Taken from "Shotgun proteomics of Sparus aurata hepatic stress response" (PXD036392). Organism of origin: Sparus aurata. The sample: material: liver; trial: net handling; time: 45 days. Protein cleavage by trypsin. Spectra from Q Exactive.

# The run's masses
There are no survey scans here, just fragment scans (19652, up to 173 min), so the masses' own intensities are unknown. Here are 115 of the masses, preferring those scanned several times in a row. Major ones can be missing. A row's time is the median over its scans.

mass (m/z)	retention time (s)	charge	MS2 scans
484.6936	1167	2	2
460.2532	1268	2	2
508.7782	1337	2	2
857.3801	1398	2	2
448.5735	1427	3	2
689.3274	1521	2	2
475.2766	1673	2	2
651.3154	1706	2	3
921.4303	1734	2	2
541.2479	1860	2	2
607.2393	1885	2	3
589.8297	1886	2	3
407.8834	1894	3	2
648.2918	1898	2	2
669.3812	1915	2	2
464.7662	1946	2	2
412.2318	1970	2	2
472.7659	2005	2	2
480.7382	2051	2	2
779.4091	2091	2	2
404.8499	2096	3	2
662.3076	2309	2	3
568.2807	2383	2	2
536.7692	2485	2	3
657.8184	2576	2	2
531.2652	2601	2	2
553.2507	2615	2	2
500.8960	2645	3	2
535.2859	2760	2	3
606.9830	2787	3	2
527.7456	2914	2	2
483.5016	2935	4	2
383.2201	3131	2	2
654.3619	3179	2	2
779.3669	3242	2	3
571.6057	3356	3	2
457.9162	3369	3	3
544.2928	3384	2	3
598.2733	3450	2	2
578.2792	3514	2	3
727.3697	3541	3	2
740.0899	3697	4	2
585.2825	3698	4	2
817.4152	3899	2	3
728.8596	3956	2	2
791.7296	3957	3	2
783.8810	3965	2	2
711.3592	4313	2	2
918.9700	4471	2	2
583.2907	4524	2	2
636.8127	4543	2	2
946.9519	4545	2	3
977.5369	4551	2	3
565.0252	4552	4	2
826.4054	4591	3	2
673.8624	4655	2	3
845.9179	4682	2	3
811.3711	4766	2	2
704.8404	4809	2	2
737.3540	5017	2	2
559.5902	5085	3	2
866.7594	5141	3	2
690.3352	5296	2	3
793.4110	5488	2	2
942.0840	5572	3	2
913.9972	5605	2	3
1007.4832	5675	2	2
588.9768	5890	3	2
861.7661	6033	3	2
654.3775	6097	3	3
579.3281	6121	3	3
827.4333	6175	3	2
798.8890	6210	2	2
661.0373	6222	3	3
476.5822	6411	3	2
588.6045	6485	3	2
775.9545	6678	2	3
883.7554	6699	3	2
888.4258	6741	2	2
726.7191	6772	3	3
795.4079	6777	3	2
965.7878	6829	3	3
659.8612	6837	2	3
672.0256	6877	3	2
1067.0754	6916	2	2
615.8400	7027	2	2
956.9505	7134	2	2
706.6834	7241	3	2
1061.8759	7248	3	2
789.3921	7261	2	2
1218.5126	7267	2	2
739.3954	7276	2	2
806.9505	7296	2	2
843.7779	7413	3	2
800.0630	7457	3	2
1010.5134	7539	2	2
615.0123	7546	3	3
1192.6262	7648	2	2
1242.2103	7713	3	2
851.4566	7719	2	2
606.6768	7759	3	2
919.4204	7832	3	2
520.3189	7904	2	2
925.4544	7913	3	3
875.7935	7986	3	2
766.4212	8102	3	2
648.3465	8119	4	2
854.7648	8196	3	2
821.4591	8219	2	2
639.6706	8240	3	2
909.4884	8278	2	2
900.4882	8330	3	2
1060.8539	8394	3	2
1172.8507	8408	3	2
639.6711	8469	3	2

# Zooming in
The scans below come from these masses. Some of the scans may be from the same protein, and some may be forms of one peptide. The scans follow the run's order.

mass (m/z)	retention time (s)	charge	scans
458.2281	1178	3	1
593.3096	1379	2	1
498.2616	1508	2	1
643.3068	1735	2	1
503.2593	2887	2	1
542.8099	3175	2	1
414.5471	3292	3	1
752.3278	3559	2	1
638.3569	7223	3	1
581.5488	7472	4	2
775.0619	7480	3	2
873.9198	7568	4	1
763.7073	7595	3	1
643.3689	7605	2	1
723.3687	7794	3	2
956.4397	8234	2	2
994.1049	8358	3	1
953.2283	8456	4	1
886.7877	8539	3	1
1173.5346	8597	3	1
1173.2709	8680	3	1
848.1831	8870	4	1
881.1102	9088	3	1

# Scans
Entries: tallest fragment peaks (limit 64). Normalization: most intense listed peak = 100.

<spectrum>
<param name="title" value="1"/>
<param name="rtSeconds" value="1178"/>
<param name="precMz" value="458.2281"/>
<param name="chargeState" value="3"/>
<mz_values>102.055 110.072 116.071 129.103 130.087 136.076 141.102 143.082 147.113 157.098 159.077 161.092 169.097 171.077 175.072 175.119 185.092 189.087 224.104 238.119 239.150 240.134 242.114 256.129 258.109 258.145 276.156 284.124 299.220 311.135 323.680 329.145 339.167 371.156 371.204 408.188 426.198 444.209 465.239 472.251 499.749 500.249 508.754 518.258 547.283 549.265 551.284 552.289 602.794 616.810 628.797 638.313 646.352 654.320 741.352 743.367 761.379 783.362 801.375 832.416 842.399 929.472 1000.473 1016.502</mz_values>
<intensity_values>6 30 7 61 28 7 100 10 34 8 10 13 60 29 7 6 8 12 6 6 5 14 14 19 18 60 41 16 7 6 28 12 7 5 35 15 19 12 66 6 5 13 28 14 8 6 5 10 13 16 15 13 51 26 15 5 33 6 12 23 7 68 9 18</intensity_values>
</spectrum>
Best match: PASTSPADVRDEK
Est. probability: 99%
Lower-ranked matches: none close
Annotation: imm. E 102.055, y1-H2O+ 129.103, y1-NH3+ 130.087, a2+ 141.102, y1+ 147.113, internal SP-CO 157.098, internal AS 159.077, internal ST-CO 161.092, b2+ 169.097, internal ST-H2O 171.077, internal SP 185.092, internal ST 189.087, b3-H2O+ 238.119, b3+ 256.129, y2-H2O+ 258.145, y2+ 276.156, internal PAD 284.124, y5++ 323.680, b4-H2O+ 339.167, internal SPAD 371.156, internal DVR 371.204, b5-H2O+ 426.198, b5+ 444.209, y8++ 465.239, y9-H2O++ 499.749, internal VRDE 500.249, y9++ 508.754, y4+ 547.283, b11++ 549.265, y11++ 602.794, y12++ 638.313, y5+ 646.352, internal PADVRD 654.320, y6-H2O+ 743.367, y6+ 761.379, y7+ 832.416, y8+ 929.472, y9+ 1016.502

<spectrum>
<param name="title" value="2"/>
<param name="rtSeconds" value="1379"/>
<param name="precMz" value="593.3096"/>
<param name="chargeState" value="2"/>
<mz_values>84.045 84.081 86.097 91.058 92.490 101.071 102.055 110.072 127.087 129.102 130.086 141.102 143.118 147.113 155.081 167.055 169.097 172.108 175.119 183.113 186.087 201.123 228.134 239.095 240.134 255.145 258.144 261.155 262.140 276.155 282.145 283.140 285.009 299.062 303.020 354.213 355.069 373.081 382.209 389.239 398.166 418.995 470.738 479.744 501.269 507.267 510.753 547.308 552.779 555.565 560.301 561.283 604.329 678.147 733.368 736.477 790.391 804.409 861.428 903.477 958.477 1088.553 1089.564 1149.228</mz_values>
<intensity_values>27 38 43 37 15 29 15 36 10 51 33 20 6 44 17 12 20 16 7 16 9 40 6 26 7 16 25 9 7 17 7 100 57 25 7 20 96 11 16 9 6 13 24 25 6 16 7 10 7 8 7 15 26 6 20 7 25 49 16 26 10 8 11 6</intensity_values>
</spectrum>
Best match: PGQVAEGSAIEK
Est. probability: 99%
Lower-ranked matches: none close
Annotation: imm. E-H2O 84.045, imm. K-NH3 84.081, imm. L/I 86.097, imm. Q 101.071, imm. E 102.055, a2+ 127.087, y1-H2O+ 129.102, y1-NH3+ 130.086, y1+ 147.113, b2+ 155.081, a3+ 255.145, y2-H2O+ 258.144, y2+ 276.155, b3+ 283.140, a4+ 354.213, b4+ 382.209, y3+ 389.239, y10-H2O++ 507.267, y5+ 547.308, y6+ 604.329, y7+ 733.368, y8+ 804.409, y9+ 903.477, y11+ 1088.553

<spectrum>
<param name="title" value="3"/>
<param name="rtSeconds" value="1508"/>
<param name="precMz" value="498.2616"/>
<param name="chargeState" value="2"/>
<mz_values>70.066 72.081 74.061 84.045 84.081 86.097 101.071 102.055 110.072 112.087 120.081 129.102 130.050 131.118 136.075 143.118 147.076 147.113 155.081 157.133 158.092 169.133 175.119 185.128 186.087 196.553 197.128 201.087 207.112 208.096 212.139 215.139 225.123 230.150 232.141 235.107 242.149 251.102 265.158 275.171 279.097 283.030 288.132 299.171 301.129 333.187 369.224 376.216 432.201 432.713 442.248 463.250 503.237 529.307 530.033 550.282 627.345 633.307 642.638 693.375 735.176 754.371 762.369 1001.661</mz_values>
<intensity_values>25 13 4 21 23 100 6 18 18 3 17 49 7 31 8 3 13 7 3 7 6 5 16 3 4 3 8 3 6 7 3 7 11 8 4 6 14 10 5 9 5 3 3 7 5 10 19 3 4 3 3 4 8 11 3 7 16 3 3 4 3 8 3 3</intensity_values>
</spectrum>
Best match: LQGFSSTKQ
Est. probability: 99%
Lower-ranked matches: none close
Annotation: imm. T 74.061, imm. Q-NH3 84.045, imm. K-NH3 84.081, imm. L/I 86.097, imm. Q 101.071, imm. F 120.081, y1-NH3+ 130.050, y1+ 147.076, b2-NH3+ 225.123, b2+ 242.149, y2+ 275.171, b3+ 299.171, y3+ 376.216, y8-H2O++ 432.713, y4+ 463.250, y5+ 550.282, y7+ 754.371

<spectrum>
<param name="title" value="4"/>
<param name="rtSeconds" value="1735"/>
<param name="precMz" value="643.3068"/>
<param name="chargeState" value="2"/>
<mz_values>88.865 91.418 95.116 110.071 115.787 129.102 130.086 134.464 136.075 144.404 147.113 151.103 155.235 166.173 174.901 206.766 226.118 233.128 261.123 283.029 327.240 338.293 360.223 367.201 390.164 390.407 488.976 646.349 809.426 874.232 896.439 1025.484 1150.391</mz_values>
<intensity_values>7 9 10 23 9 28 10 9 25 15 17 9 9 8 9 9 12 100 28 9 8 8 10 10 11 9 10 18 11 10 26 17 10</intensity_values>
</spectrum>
Best match: PYESYTGQNVK
Est. probability: 99%
Lower-ranked matches: none close
Annotation: y1-H2O+ 129.102, y1-NH3+ 130.086, imm. Y 136.075, y1+ 147.113, a2+ 233.128, b2+ 261.123, y3+ 360.223, b3+ 390.164, y6+ 646.349, y8+ 896.439, y9+ 1025.484

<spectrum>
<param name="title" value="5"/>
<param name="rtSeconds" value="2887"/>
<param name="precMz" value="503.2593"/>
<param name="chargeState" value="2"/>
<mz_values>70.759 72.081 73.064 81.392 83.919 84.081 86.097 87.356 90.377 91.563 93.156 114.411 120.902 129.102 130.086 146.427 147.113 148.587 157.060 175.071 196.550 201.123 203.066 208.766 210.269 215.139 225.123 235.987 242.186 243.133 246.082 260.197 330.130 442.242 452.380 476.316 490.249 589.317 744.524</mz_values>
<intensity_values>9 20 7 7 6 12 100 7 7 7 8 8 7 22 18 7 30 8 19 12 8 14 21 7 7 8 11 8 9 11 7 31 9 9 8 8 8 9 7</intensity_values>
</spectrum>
Best match: SDLTVDDIK
Est. probability: 99%
Lower-ranked matches: none close
Annotation: imm. V 72.081, imm. K-NH3 84.081, imm. L/I 86.097, y1-H2O+ 129.102, y1-NH3+ 130.086, y1+ 147.113, a2+ 175.071, internal TV 201.123, b2+ 203.066, internal LT 215.139, y2-H2O+ 242.186, y2+ 260.197, internal VDD 330.130, y4+ 490.249, y5+ 589.317

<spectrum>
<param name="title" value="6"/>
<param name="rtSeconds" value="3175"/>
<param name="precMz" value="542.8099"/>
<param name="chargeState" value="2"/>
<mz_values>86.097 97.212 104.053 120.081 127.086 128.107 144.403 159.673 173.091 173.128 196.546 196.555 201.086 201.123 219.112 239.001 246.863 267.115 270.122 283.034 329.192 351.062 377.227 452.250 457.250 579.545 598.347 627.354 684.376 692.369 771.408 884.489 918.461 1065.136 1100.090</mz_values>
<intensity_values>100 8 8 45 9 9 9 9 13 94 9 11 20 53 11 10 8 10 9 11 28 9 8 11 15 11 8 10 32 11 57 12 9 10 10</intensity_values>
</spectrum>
Best match: SIISGGLQPGR
Est. probability: 99%
Lower-ranked matches: none close
Annotation: imm. L/I 86.097, a2+ 173.128, b2+ 201.123, y3+ 329.192, y4+ 457.250, y6+ 627.354, y7+ 684.376, y8+ 771.408, y9+ 884.489

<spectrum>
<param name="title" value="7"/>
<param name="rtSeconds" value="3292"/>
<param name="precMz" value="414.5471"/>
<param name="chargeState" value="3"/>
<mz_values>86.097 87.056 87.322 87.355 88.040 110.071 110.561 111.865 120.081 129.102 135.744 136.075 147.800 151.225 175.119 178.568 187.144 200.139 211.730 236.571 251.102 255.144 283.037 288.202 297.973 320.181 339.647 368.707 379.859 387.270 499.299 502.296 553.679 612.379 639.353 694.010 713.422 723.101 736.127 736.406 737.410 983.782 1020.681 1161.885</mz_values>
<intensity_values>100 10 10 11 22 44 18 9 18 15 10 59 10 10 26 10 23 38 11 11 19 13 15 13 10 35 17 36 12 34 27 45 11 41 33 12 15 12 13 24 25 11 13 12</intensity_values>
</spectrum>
Best match: NLDYPHDVLR
Est. probability: 99%
Lower-ranked matches: none close
Annotation: imm. L/I 86.097, a1+ 87.056, imm. D 88.040, imm. H 110.071, imm. Y 136.075, y1+ 175.119, a2+ 200.139, y2+ 288.202, y5++ 320.181, y6++ 368.707, y3+ 387.270, y4+ 502.296, y5+ 639.353, y6+ 736.406

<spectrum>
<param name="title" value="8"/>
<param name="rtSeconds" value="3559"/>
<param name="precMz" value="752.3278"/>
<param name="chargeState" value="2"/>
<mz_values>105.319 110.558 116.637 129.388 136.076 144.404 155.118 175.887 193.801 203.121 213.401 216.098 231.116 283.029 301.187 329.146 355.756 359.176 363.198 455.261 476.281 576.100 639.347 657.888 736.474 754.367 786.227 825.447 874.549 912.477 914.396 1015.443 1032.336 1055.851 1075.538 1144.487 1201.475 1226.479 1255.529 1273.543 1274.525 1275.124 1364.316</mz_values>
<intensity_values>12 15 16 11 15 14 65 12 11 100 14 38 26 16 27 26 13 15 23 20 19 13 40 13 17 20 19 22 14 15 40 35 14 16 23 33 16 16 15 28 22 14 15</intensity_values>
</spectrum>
Best match: VMEETC[Carbamidomethyl]DYLSTR
Est. probability: 99%
Lower-ranked matches: none close
Annotation: imm. Y 136.076, a2+ 203.121, b2+ 231.116, y3+ 363.198, y4+ 476.281, y5+ 639.347, y6+ 754.367, y7+ 914.396, y8+ 1015.443, y9+ 1144.487, y10-H2O+ 1255.529, y10+ 1273.543

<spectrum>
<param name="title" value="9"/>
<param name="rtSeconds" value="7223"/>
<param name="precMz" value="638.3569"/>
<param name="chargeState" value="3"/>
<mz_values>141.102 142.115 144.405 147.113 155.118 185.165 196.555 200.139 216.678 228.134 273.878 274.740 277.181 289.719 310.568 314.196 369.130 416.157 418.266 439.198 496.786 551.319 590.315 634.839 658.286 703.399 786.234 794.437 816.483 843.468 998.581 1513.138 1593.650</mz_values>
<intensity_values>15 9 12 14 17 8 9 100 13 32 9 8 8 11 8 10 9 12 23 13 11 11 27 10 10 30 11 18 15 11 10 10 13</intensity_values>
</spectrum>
Best match: NIVLDDGKEILLGDLGTK
Est. probability: 90%
Lower-ranked matches: none close
Annotation: y1+ 147.113, a2+ 200.139, b2+ 228.134, y4+ 418.266, y6+ 590.315, y7+ 703.399, y8+ 816.483, y16++ 843.468

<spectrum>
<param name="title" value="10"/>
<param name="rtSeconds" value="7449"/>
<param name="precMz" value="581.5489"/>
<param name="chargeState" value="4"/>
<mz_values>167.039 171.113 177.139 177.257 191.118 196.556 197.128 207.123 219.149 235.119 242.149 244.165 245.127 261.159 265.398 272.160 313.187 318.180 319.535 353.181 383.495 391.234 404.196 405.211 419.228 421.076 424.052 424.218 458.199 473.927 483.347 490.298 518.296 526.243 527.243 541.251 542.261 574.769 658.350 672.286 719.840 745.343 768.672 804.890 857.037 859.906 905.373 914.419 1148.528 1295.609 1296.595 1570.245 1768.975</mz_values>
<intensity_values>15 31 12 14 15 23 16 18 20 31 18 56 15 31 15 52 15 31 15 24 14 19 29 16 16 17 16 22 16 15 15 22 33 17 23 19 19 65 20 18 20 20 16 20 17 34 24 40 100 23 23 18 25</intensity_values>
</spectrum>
Best match: TGIFVPTGLAAFPHELMHC[Carbamidomethyl]PK
Est. probability: 99%
Lower-ranked matches: none close
Annotation: internal GLA 242.149, y2+ 244.165, b3+ 272.160, internal GLAA 313.187, internal GIF 318.180, a4+ 391.234, y3+ 404.196, b4+ 419.228, a5+ 490.298, b5+ 518.296, y8++ 526.243, y4+ 541.251, y9++ 574.769, internal PHELMH 745.343, y7+ 914.419, y9+ 1148.528, y10+ 1295.609

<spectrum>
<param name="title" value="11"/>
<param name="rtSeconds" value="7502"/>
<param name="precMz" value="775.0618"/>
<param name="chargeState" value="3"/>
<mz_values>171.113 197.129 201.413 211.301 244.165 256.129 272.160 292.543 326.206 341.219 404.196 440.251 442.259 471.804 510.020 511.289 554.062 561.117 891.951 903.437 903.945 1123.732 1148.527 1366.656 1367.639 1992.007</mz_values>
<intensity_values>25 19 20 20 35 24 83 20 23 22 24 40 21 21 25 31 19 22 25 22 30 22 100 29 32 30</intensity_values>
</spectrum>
Same neutral mass as scan 10, at another charge. The peaks in common include that scan's b3+, y2+, y3+ and y9+.
Best match: TGIFVPTGLAAFPHELMHC[Carbamidomethyl]PK
Est. probability: 90%
Lower-ranked matches: none close
Annotation: internal GI 171.113, internal VP 197.129, y2+ 244.165, internal PTG 256.129, b3+ 272.160, y3+ 404.196, internal PTGLA 440.251, internal PTGLAA 511.289, b17++ 891.951, y16++ 903.437, y16++ isotope 903.945, y9+ 1148.527, y11+ 1366.656

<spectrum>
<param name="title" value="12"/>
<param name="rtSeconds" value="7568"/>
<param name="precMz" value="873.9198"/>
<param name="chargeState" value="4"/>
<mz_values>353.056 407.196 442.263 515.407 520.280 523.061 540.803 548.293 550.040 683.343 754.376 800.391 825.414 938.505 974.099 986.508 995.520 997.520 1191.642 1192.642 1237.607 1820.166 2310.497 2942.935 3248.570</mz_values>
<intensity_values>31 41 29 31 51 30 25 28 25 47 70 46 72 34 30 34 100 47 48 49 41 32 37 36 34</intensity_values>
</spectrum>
Best match: ESGYLHIQATKPDTAGC[Carbamidomethyl]GVNDSPVGLAAYIMEK
Est. probability: 90%
Lower-ranked matches: none close
Annotation: y3+ 407.196, y4+ 520.280, y5+ 683.343, y6+ 754.376, b7+ 800.391, y7+ 825.414, y8+ 938.505, y9+ 995.520, y11+ 1191.642, y11+ isotope 1192.642

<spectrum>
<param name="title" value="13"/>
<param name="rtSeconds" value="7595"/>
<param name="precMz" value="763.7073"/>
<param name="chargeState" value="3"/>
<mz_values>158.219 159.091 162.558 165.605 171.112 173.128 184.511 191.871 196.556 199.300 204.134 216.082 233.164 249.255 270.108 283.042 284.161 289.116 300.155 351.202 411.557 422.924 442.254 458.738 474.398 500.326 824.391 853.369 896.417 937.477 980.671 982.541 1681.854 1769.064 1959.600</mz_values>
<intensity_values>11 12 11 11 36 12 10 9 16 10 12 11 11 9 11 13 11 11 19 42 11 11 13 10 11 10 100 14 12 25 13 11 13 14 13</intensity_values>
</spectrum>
Best match: VAESLADDVDSHIIPFNDFGK
Est. probability: 90%
Lower-ranked matches: none close
Annotation: b2+ 171.112, y2+ 204.134, b3+ 300.155, y3+ 351.202, y7+ 824.391, y8+ 937.477

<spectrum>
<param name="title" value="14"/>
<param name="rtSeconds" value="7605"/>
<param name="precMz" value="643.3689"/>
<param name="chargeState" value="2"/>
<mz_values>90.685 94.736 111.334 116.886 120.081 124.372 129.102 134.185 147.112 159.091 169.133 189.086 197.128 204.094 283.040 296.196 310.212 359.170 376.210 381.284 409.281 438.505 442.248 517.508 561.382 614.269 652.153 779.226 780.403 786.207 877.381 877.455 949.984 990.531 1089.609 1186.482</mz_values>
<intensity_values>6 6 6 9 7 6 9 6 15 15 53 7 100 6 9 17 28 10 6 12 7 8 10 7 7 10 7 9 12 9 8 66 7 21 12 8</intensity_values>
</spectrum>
Best match: VPVLPNFSWVK
Est. probability: 99%
Lower-ranked matches: none close
Annotation: imm. F 120.081, y1-H2O+ 129.102, y1+ 147.112, imm. W 159.091, a2+ 169.133, b2+ 197.128, b3+ 296.196, internal PVL 310.212, internal PNF 359.170, a4+ 381.284, b4+ 409.281, y6+ 780.403, y7+ 877.455, y8+ 990.531, y9+ 1089.609

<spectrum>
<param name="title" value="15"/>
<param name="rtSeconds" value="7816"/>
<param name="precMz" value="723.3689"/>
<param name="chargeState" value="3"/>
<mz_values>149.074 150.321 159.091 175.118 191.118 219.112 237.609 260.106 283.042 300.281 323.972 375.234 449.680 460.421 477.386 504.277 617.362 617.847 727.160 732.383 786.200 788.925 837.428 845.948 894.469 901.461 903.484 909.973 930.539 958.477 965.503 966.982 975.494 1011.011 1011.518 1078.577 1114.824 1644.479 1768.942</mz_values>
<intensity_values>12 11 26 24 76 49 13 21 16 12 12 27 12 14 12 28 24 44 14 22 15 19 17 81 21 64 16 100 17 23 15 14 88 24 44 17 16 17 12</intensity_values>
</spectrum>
Best match: FAMQNLNDRLANYLETVR
Est. probability: 99%
Lower-ranked matches: none close
Annotation: y1+ 175.118, a2+ 191.118, b2+ 219.112, internal MQ 260.106, y3+ 375.234, y4+ 504.277, y5+ 617.362, y10++ 617.847, y12++ 732.383, y13++ 788.925, y14-NH3++ 837.428, y14++ 845.948, y7+ 894.469, y15-NH3++ 901.461, y15++ 909.973, y8+ 965.503, y16-NH3++ 966.982, y16++ 975.494, y17++ 1011.011, y17++ isotope 1011.518, y9+ 1078.577

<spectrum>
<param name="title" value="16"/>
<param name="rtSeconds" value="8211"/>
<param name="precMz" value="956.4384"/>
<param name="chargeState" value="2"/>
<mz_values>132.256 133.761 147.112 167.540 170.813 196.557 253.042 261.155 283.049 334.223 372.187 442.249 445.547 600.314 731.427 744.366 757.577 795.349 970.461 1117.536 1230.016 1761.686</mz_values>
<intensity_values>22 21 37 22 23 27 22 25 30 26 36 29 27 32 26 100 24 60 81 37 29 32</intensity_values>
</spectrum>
Best match: FPGC[Carbamidomethyl]GYLFPEPWAENK
Est. probability: 90%
Lower-ranked matches: none close
Annotation: y1+ 147.112, y2+ 261.155, y3-H2O+ 372.187, y6+ 744.366, b7+ 795.349, y8+ 970.461, y9+ 1117.536

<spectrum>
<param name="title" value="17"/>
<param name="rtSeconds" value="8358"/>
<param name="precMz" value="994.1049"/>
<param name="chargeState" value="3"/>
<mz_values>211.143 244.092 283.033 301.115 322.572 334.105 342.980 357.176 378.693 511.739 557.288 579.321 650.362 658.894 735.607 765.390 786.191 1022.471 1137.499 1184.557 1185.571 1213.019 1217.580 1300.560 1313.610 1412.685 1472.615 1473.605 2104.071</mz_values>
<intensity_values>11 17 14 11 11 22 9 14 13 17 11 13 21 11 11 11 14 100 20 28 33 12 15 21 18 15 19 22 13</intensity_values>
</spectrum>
Best match: SLYNEELVSMDVQGDYDPC[Carbamidomethyl]DASGFIR
Est. probability: 90%
Lower-ranked matches: none close
Annotation: internal NE 244.092, internal QGD 301.115, internal SMD 334.105, y9++ 511.739, y5+ 579.321, y6+ 650.362, y7+ 765.390, y9+ 1022.471, y10+ 1137.499, y11+ 1300.560, y13+ 1472.615

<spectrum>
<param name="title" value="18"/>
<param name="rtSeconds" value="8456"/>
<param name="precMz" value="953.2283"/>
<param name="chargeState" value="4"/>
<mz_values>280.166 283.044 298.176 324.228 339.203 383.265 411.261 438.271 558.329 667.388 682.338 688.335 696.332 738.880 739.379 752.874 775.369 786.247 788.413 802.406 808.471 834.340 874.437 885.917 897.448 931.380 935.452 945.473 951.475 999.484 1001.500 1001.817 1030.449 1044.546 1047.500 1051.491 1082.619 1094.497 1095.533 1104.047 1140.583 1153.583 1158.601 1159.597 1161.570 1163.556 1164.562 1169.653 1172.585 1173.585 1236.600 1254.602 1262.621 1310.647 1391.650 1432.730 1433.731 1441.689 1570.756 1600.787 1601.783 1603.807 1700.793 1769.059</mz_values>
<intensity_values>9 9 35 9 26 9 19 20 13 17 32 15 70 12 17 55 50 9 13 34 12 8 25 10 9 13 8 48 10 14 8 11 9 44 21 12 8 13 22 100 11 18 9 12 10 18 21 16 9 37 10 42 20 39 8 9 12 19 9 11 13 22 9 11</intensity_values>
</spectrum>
Best match: SPILFLHSEDDHLVPIQVAEQMHEVAVSAQNAER
Est. probability: 90%
Lower-ranked matches: none close
Annotation: b3-H2O+ 280.166, b3+ 298.176, internal PIL 324.228, internal PIQ 339.203, a4+ 383.265, b4+ 411.261, internal VPIQ 438.271, b5+ 558.329, y6+ 688.335, b12++ 696.332, b13++ 752.874, y7+ 775.369, b14++ 802.406, b7+ 808.471, y8+ 874.437, y9+ 945.473, y10+ 1044.546, y20-NH3++ 1095.533, y20++ 1104.047, y21++ 1153.583, y11+ 1173.585, b11-H2O+ 1236.600, b11+ 1254.602, y12+ 1310.647, b12+ 1391.650, y13+ 1441.689, b14+ 1603.807

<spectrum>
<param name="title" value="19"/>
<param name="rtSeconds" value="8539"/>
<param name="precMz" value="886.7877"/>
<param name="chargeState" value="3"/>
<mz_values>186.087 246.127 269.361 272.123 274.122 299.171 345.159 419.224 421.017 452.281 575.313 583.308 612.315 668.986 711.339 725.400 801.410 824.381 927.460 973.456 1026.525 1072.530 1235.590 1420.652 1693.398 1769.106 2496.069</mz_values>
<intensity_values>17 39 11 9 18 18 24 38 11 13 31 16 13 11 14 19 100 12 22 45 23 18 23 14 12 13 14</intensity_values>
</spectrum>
Best match: C[Carbamidomethyl]IAPVALSDVVLGQYVGDPEGVGQSK
Est. probability: 99%
Lower-ranked matches: none close
Annotation: internal GQ 186.087, a2+ 246.127, internal VGD 272.123, b2+ 274.122, internal LGQ 299.171, b3+ 345.159, y4+ 419.224, y6+ 575.313, internal PVALSD 583.308, b6+ 612.315, b7+ 725.400, y8+ 801.410, b9+ 927.460, y10+ 973.456, b10+ 1026.525, y11+ 1072.530, y12+ 1235.590

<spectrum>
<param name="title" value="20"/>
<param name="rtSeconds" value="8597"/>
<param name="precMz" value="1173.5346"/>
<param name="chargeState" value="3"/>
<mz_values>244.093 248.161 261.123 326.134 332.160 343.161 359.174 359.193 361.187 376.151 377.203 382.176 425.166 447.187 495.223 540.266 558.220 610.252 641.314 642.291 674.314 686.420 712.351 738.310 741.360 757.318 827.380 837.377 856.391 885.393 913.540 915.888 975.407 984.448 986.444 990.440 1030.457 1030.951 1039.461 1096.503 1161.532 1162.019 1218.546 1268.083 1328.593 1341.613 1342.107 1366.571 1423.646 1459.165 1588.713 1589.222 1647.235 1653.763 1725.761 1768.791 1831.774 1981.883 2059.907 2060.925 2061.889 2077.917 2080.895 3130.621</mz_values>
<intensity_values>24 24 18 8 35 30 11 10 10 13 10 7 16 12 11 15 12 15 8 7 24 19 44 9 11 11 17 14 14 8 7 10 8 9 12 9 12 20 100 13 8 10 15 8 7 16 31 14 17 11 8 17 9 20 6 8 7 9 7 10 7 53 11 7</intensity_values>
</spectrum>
Best match: VQDPYAYFVNMLPPDDC[Carbamidomethyl]RYALYDATYETK
Est. probability: 99%
Lower-ranked matches: none close
Annotation: internal QD 244.093, y2+ 248.161, internal PY 261.123, b3-NH3+ 326.134, internal PYA 332.160, b3+ 343.161, internal NML 359.174, y3-H2O+ 359.193, internal FVN 361.187, internal DPY 376.151, y3+ 377.203, internal AYF 382.176, internal PPDD 425.166, internal DPYA 447.187, internal PYAY 495.223, y4+ 540.266, y5+ 641.314, internal PYAYF 642.291, b6+ 674.314, y6+ 712.351, internal PYAYFV 741.360, y7+ 827.380, b7+ 837.377, b8+ 984.448, y8+ 990.440, y17-H2O++ 1030.457, y17-NH3++ 1030.951, y17++ 1039.461, y19++ 1161.532, y20++ 1218.546, y21++ 1268.083, b11+ 1328.593, y22++ 1341.613, y22++ isotope 1342.107, y26++ 1588.713, y26++ isotope 1589.222, y13+ 1653.763, y14+ 1768.791, y17-H2O+ 2059.907, y17-H2O+ isotope 2060.925, y17+ 2077.917

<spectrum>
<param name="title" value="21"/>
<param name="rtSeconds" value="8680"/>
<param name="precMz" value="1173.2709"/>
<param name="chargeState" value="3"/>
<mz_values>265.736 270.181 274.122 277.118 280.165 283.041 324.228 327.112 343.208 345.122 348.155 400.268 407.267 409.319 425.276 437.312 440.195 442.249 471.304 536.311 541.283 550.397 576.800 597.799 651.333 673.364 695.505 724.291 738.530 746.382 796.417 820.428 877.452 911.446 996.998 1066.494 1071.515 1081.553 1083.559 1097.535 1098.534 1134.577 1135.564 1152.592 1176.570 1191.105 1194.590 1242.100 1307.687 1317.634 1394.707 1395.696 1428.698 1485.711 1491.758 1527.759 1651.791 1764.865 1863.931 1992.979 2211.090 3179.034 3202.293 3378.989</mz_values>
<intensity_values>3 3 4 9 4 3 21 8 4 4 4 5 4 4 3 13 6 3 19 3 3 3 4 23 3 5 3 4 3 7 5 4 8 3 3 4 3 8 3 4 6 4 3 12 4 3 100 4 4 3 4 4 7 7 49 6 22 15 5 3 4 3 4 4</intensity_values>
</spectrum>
Best match: ILPLLTENQDGLAFEVIC[Carbamidomethyl]PSIPGYGFSDAPRK
Est. probability: 99%
Lower-ranked matches: none close
Annotation: internal IC[Carbamidomethyl] 274.122, internal FE 277.118, b3+ 324.228, internal C[Carbamidomethyl]PS-H2O 327.112, internal C[Carbamidomethyl]PS 345.122, internal AFE 348.155, y3+ 400.268, a4+ 409.319, internal PLLT 425.276, b4+ 437.312, y4+ 471.304, b5+ 550.397, y11++ 597.799, y6+ 673.364, y14++ 746.382, y7+ 820.428, y8+ 877.452, y18++ 996.998, y10+ 1097.535, y11-H2O+ 1176.570, y22++ 1191.105, y11+ 1194.590, y13+ 1394.707, y14+ 1491.758, y15+ 1651.791, y16+ 1764.865, y17+ 1863.931, y18+ 1992.979, y20+ 2211.090

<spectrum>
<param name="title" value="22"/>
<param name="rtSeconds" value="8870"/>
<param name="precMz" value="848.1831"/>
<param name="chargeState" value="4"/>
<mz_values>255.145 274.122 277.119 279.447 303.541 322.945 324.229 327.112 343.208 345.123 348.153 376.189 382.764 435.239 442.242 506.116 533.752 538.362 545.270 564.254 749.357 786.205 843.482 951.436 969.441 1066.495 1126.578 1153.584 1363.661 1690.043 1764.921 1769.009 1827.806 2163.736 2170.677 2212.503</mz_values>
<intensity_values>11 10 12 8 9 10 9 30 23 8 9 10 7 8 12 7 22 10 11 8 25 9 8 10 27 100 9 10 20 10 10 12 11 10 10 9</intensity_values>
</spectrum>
Against scan 21, this peptide measures about 128.09 Da lighter. Shared peaks include that scan's b3+. Moved by the same mass: that scan's y4+ to 343.208 (y3+ here), y6+ to 545.270 (y5+ here), y8+ to 749.357 (y7+ here), y10+ to 969.441 (y9+ here), y11+ to 1066.495 (y10+ here).
Best match: ILPLLTENQDGLAFEVIC[Carbamidomethyl]PSIPGYGFSDAPR
Est. probability: 60%
Lower-ranked matches: anything else (40%)
Annotation: y2-NH3+ 255.145, internal IC[Carbamidomethyl] 274.122, internal FE 277.119, b3+ 324.229, internal C[Carbamidomethyl]PS-H2O 327.112, y3+ 343.208, internal C[Carbamidomethyl]PS 345.123, internal AFE 348.153, internal FEV 376.189, y10++ 533.752, y5+ 545.270, y7+ 749.357, y9-H2O+ 951.436, y9+ 969.441, y10+ 1066.495, y13+ 1363.661

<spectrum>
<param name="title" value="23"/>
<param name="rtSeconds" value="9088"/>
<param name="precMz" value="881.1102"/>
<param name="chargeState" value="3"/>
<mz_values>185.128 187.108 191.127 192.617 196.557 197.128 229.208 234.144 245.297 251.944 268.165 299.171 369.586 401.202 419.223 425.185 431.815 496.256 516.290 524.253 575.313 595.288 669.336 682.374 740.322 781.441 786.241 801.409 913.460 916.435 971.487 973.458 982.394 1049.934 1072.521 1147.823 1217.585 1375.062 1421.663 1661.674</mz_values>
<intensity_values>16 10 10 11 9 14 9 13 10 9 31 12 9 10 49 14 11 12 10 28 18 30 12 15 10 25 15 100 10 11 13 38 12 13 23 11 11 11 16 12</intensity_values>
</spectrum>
Best match: C[Pyro-carbamidomethyl]IAPVALSDVVLGQYVGDPEGVGQSK
Est. probability: 35%
Lower-ranked matches: anything else (65%)
Annotation: internal IA 185.128, internal PV 197.128, y2+ 234.144, internal APV 268.165, internal LGQ 299.171, internal SDVV 401.202, y4+ 419.223, b4+ 425.185, a5+ 496.256, b5+ 524.253, y6+ 575.313, b6+ 595.288, y8+ 801.409, y9+ 916.435, y10+ 973.458, y11+ 1072.521, y12-H2O+ 1217.585

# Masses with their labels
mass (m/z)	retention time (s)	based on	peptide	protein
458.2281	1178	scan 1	PASTSPADVRDEK	G6PD
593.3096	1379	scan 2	PGQVAEGSAIEK	thrap3b
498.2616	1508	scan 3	LQGFSSTKQ	ASS1
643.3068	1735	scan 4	PYESYTGQNVK	VPS26B
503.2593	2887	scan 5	SDLTVDDIK	G6PD
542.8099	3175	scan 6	SIISGGLQPGR	Galectin (A0A671VTX0)
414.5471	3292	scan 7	NLDYPHDVLR	N-acylethanolamine-hydrolyzing acid amidase (A0A671X4U9)
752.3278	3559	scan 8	VMEETC[Carbamidomethyl]DYLSTR	ARG1
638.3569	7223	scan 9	NIVLDDGKEILLGDLGTK	CFL1
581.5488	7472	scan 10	TGIFVPTGLAAFPHELMHC[Carbamidomethyl]PK	Epoxide hydrolase 1 (A0A671YVR0)
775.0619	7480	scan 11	TGIFVPTGLAAFPHELMHC[Carbamidomethyl]PK	Epoxide hydrolase 1 (A0A671YVR0)
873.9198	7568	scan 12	ESGYLHIQATKPDTAGC[Carbamidomethyl]GVNDSPVGLAAYIMEK	a variant or close relative of Epoxide hydrolase 1 (A0A671YVR0)
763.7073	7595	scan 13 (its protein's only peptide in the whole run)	VAESLADDVDSHIIPFNDFGK	CPT1A (rests on one peptide)
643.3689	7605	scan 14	VPVLPNFSWVK	ARG1
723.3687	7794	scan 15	FAMQNLNDRLANYLETVR	Keratin 18a, tandem duplicate 1 (A0A671U6B7) (or a close relative)
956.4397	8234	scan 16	FPGC[Carbamidomethyl]GYLFPEPWAENK	ABHD12b
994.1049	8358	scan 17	SLYNEELVSMDVQGDYDPC[Carbamidomethyl]DASGFIR	ASS1
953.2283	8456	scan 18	SPILFLHSEDDHLVPIQVAEQMHEVAVSAQNAER	ABHD12b
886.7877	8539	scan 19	C[Carbamidomethyl]IAPVALSDVVLGQYVGDPEGVGQSK	G6PD
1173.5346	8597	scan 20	VQDPYAYFVNMLPPDDC[Carbamidomethyl]RYALYDATYETK	CFL1
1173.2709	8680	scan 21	ILPLLTENQDGLAFEVIC[Carbamidomethyl]PSIPGYGFSDAPRK	Epoxide hydrolase 1 (A0A671YVR0)
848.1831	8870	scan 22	ILPLLTENQDGLAFEVIC[Carbamidomethyl]PSIPGYGFSDAPR (uncertain)	Epoxide hydrolase 1 (A0A671YVR0), if the peptide is right
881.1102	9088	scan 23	C[Pyro-carbamidomethyl]IAPVALSDVVLGQYVGDPEGVGQSK (only a guess)	G6PD, if the peptide is right

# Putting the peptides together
- Scans 1, 5 and 19: 3 peptides of Glucose-6-phosphate 1-dehydrogenase (G6PD, A0A671XWC8). These scans cover residues 98-106, 301-313 and 319-344 of its 540 residues. Scan 23 may belong here too.
- Scans 3 and 17: 2 peptides of Argininosuccinate synthase (ASS1, A0A671YST2). These scans cover residues 367-392 and 404-412 of its 412 residues.
- Scans 8 and 14: 2 peptides of Arginase (ARG1, A0A671WQ21). These scans cover residues 177-187 and 232-243 of its 348 residues.
- Scans 9 and 20: 2 peptides of Cofilin 1 (CFL1, A0A671TTS1). These scans cover residues 101-147 of its 221 residues.
- Scans 10, 11, 12 and 21: 3 peptides of Epoxide hydrolase 1 (LOC115596303, A0A671YVR0) or of its close relatives. Scan 22 may belong here too.
- Scans 16 and 18: 2 peptides of Monoacylglycerol lipase ABHD12b (ABHD12b, A0A023I9E1). These scans cover residues 254-269 and 283-316 of its 350 residues.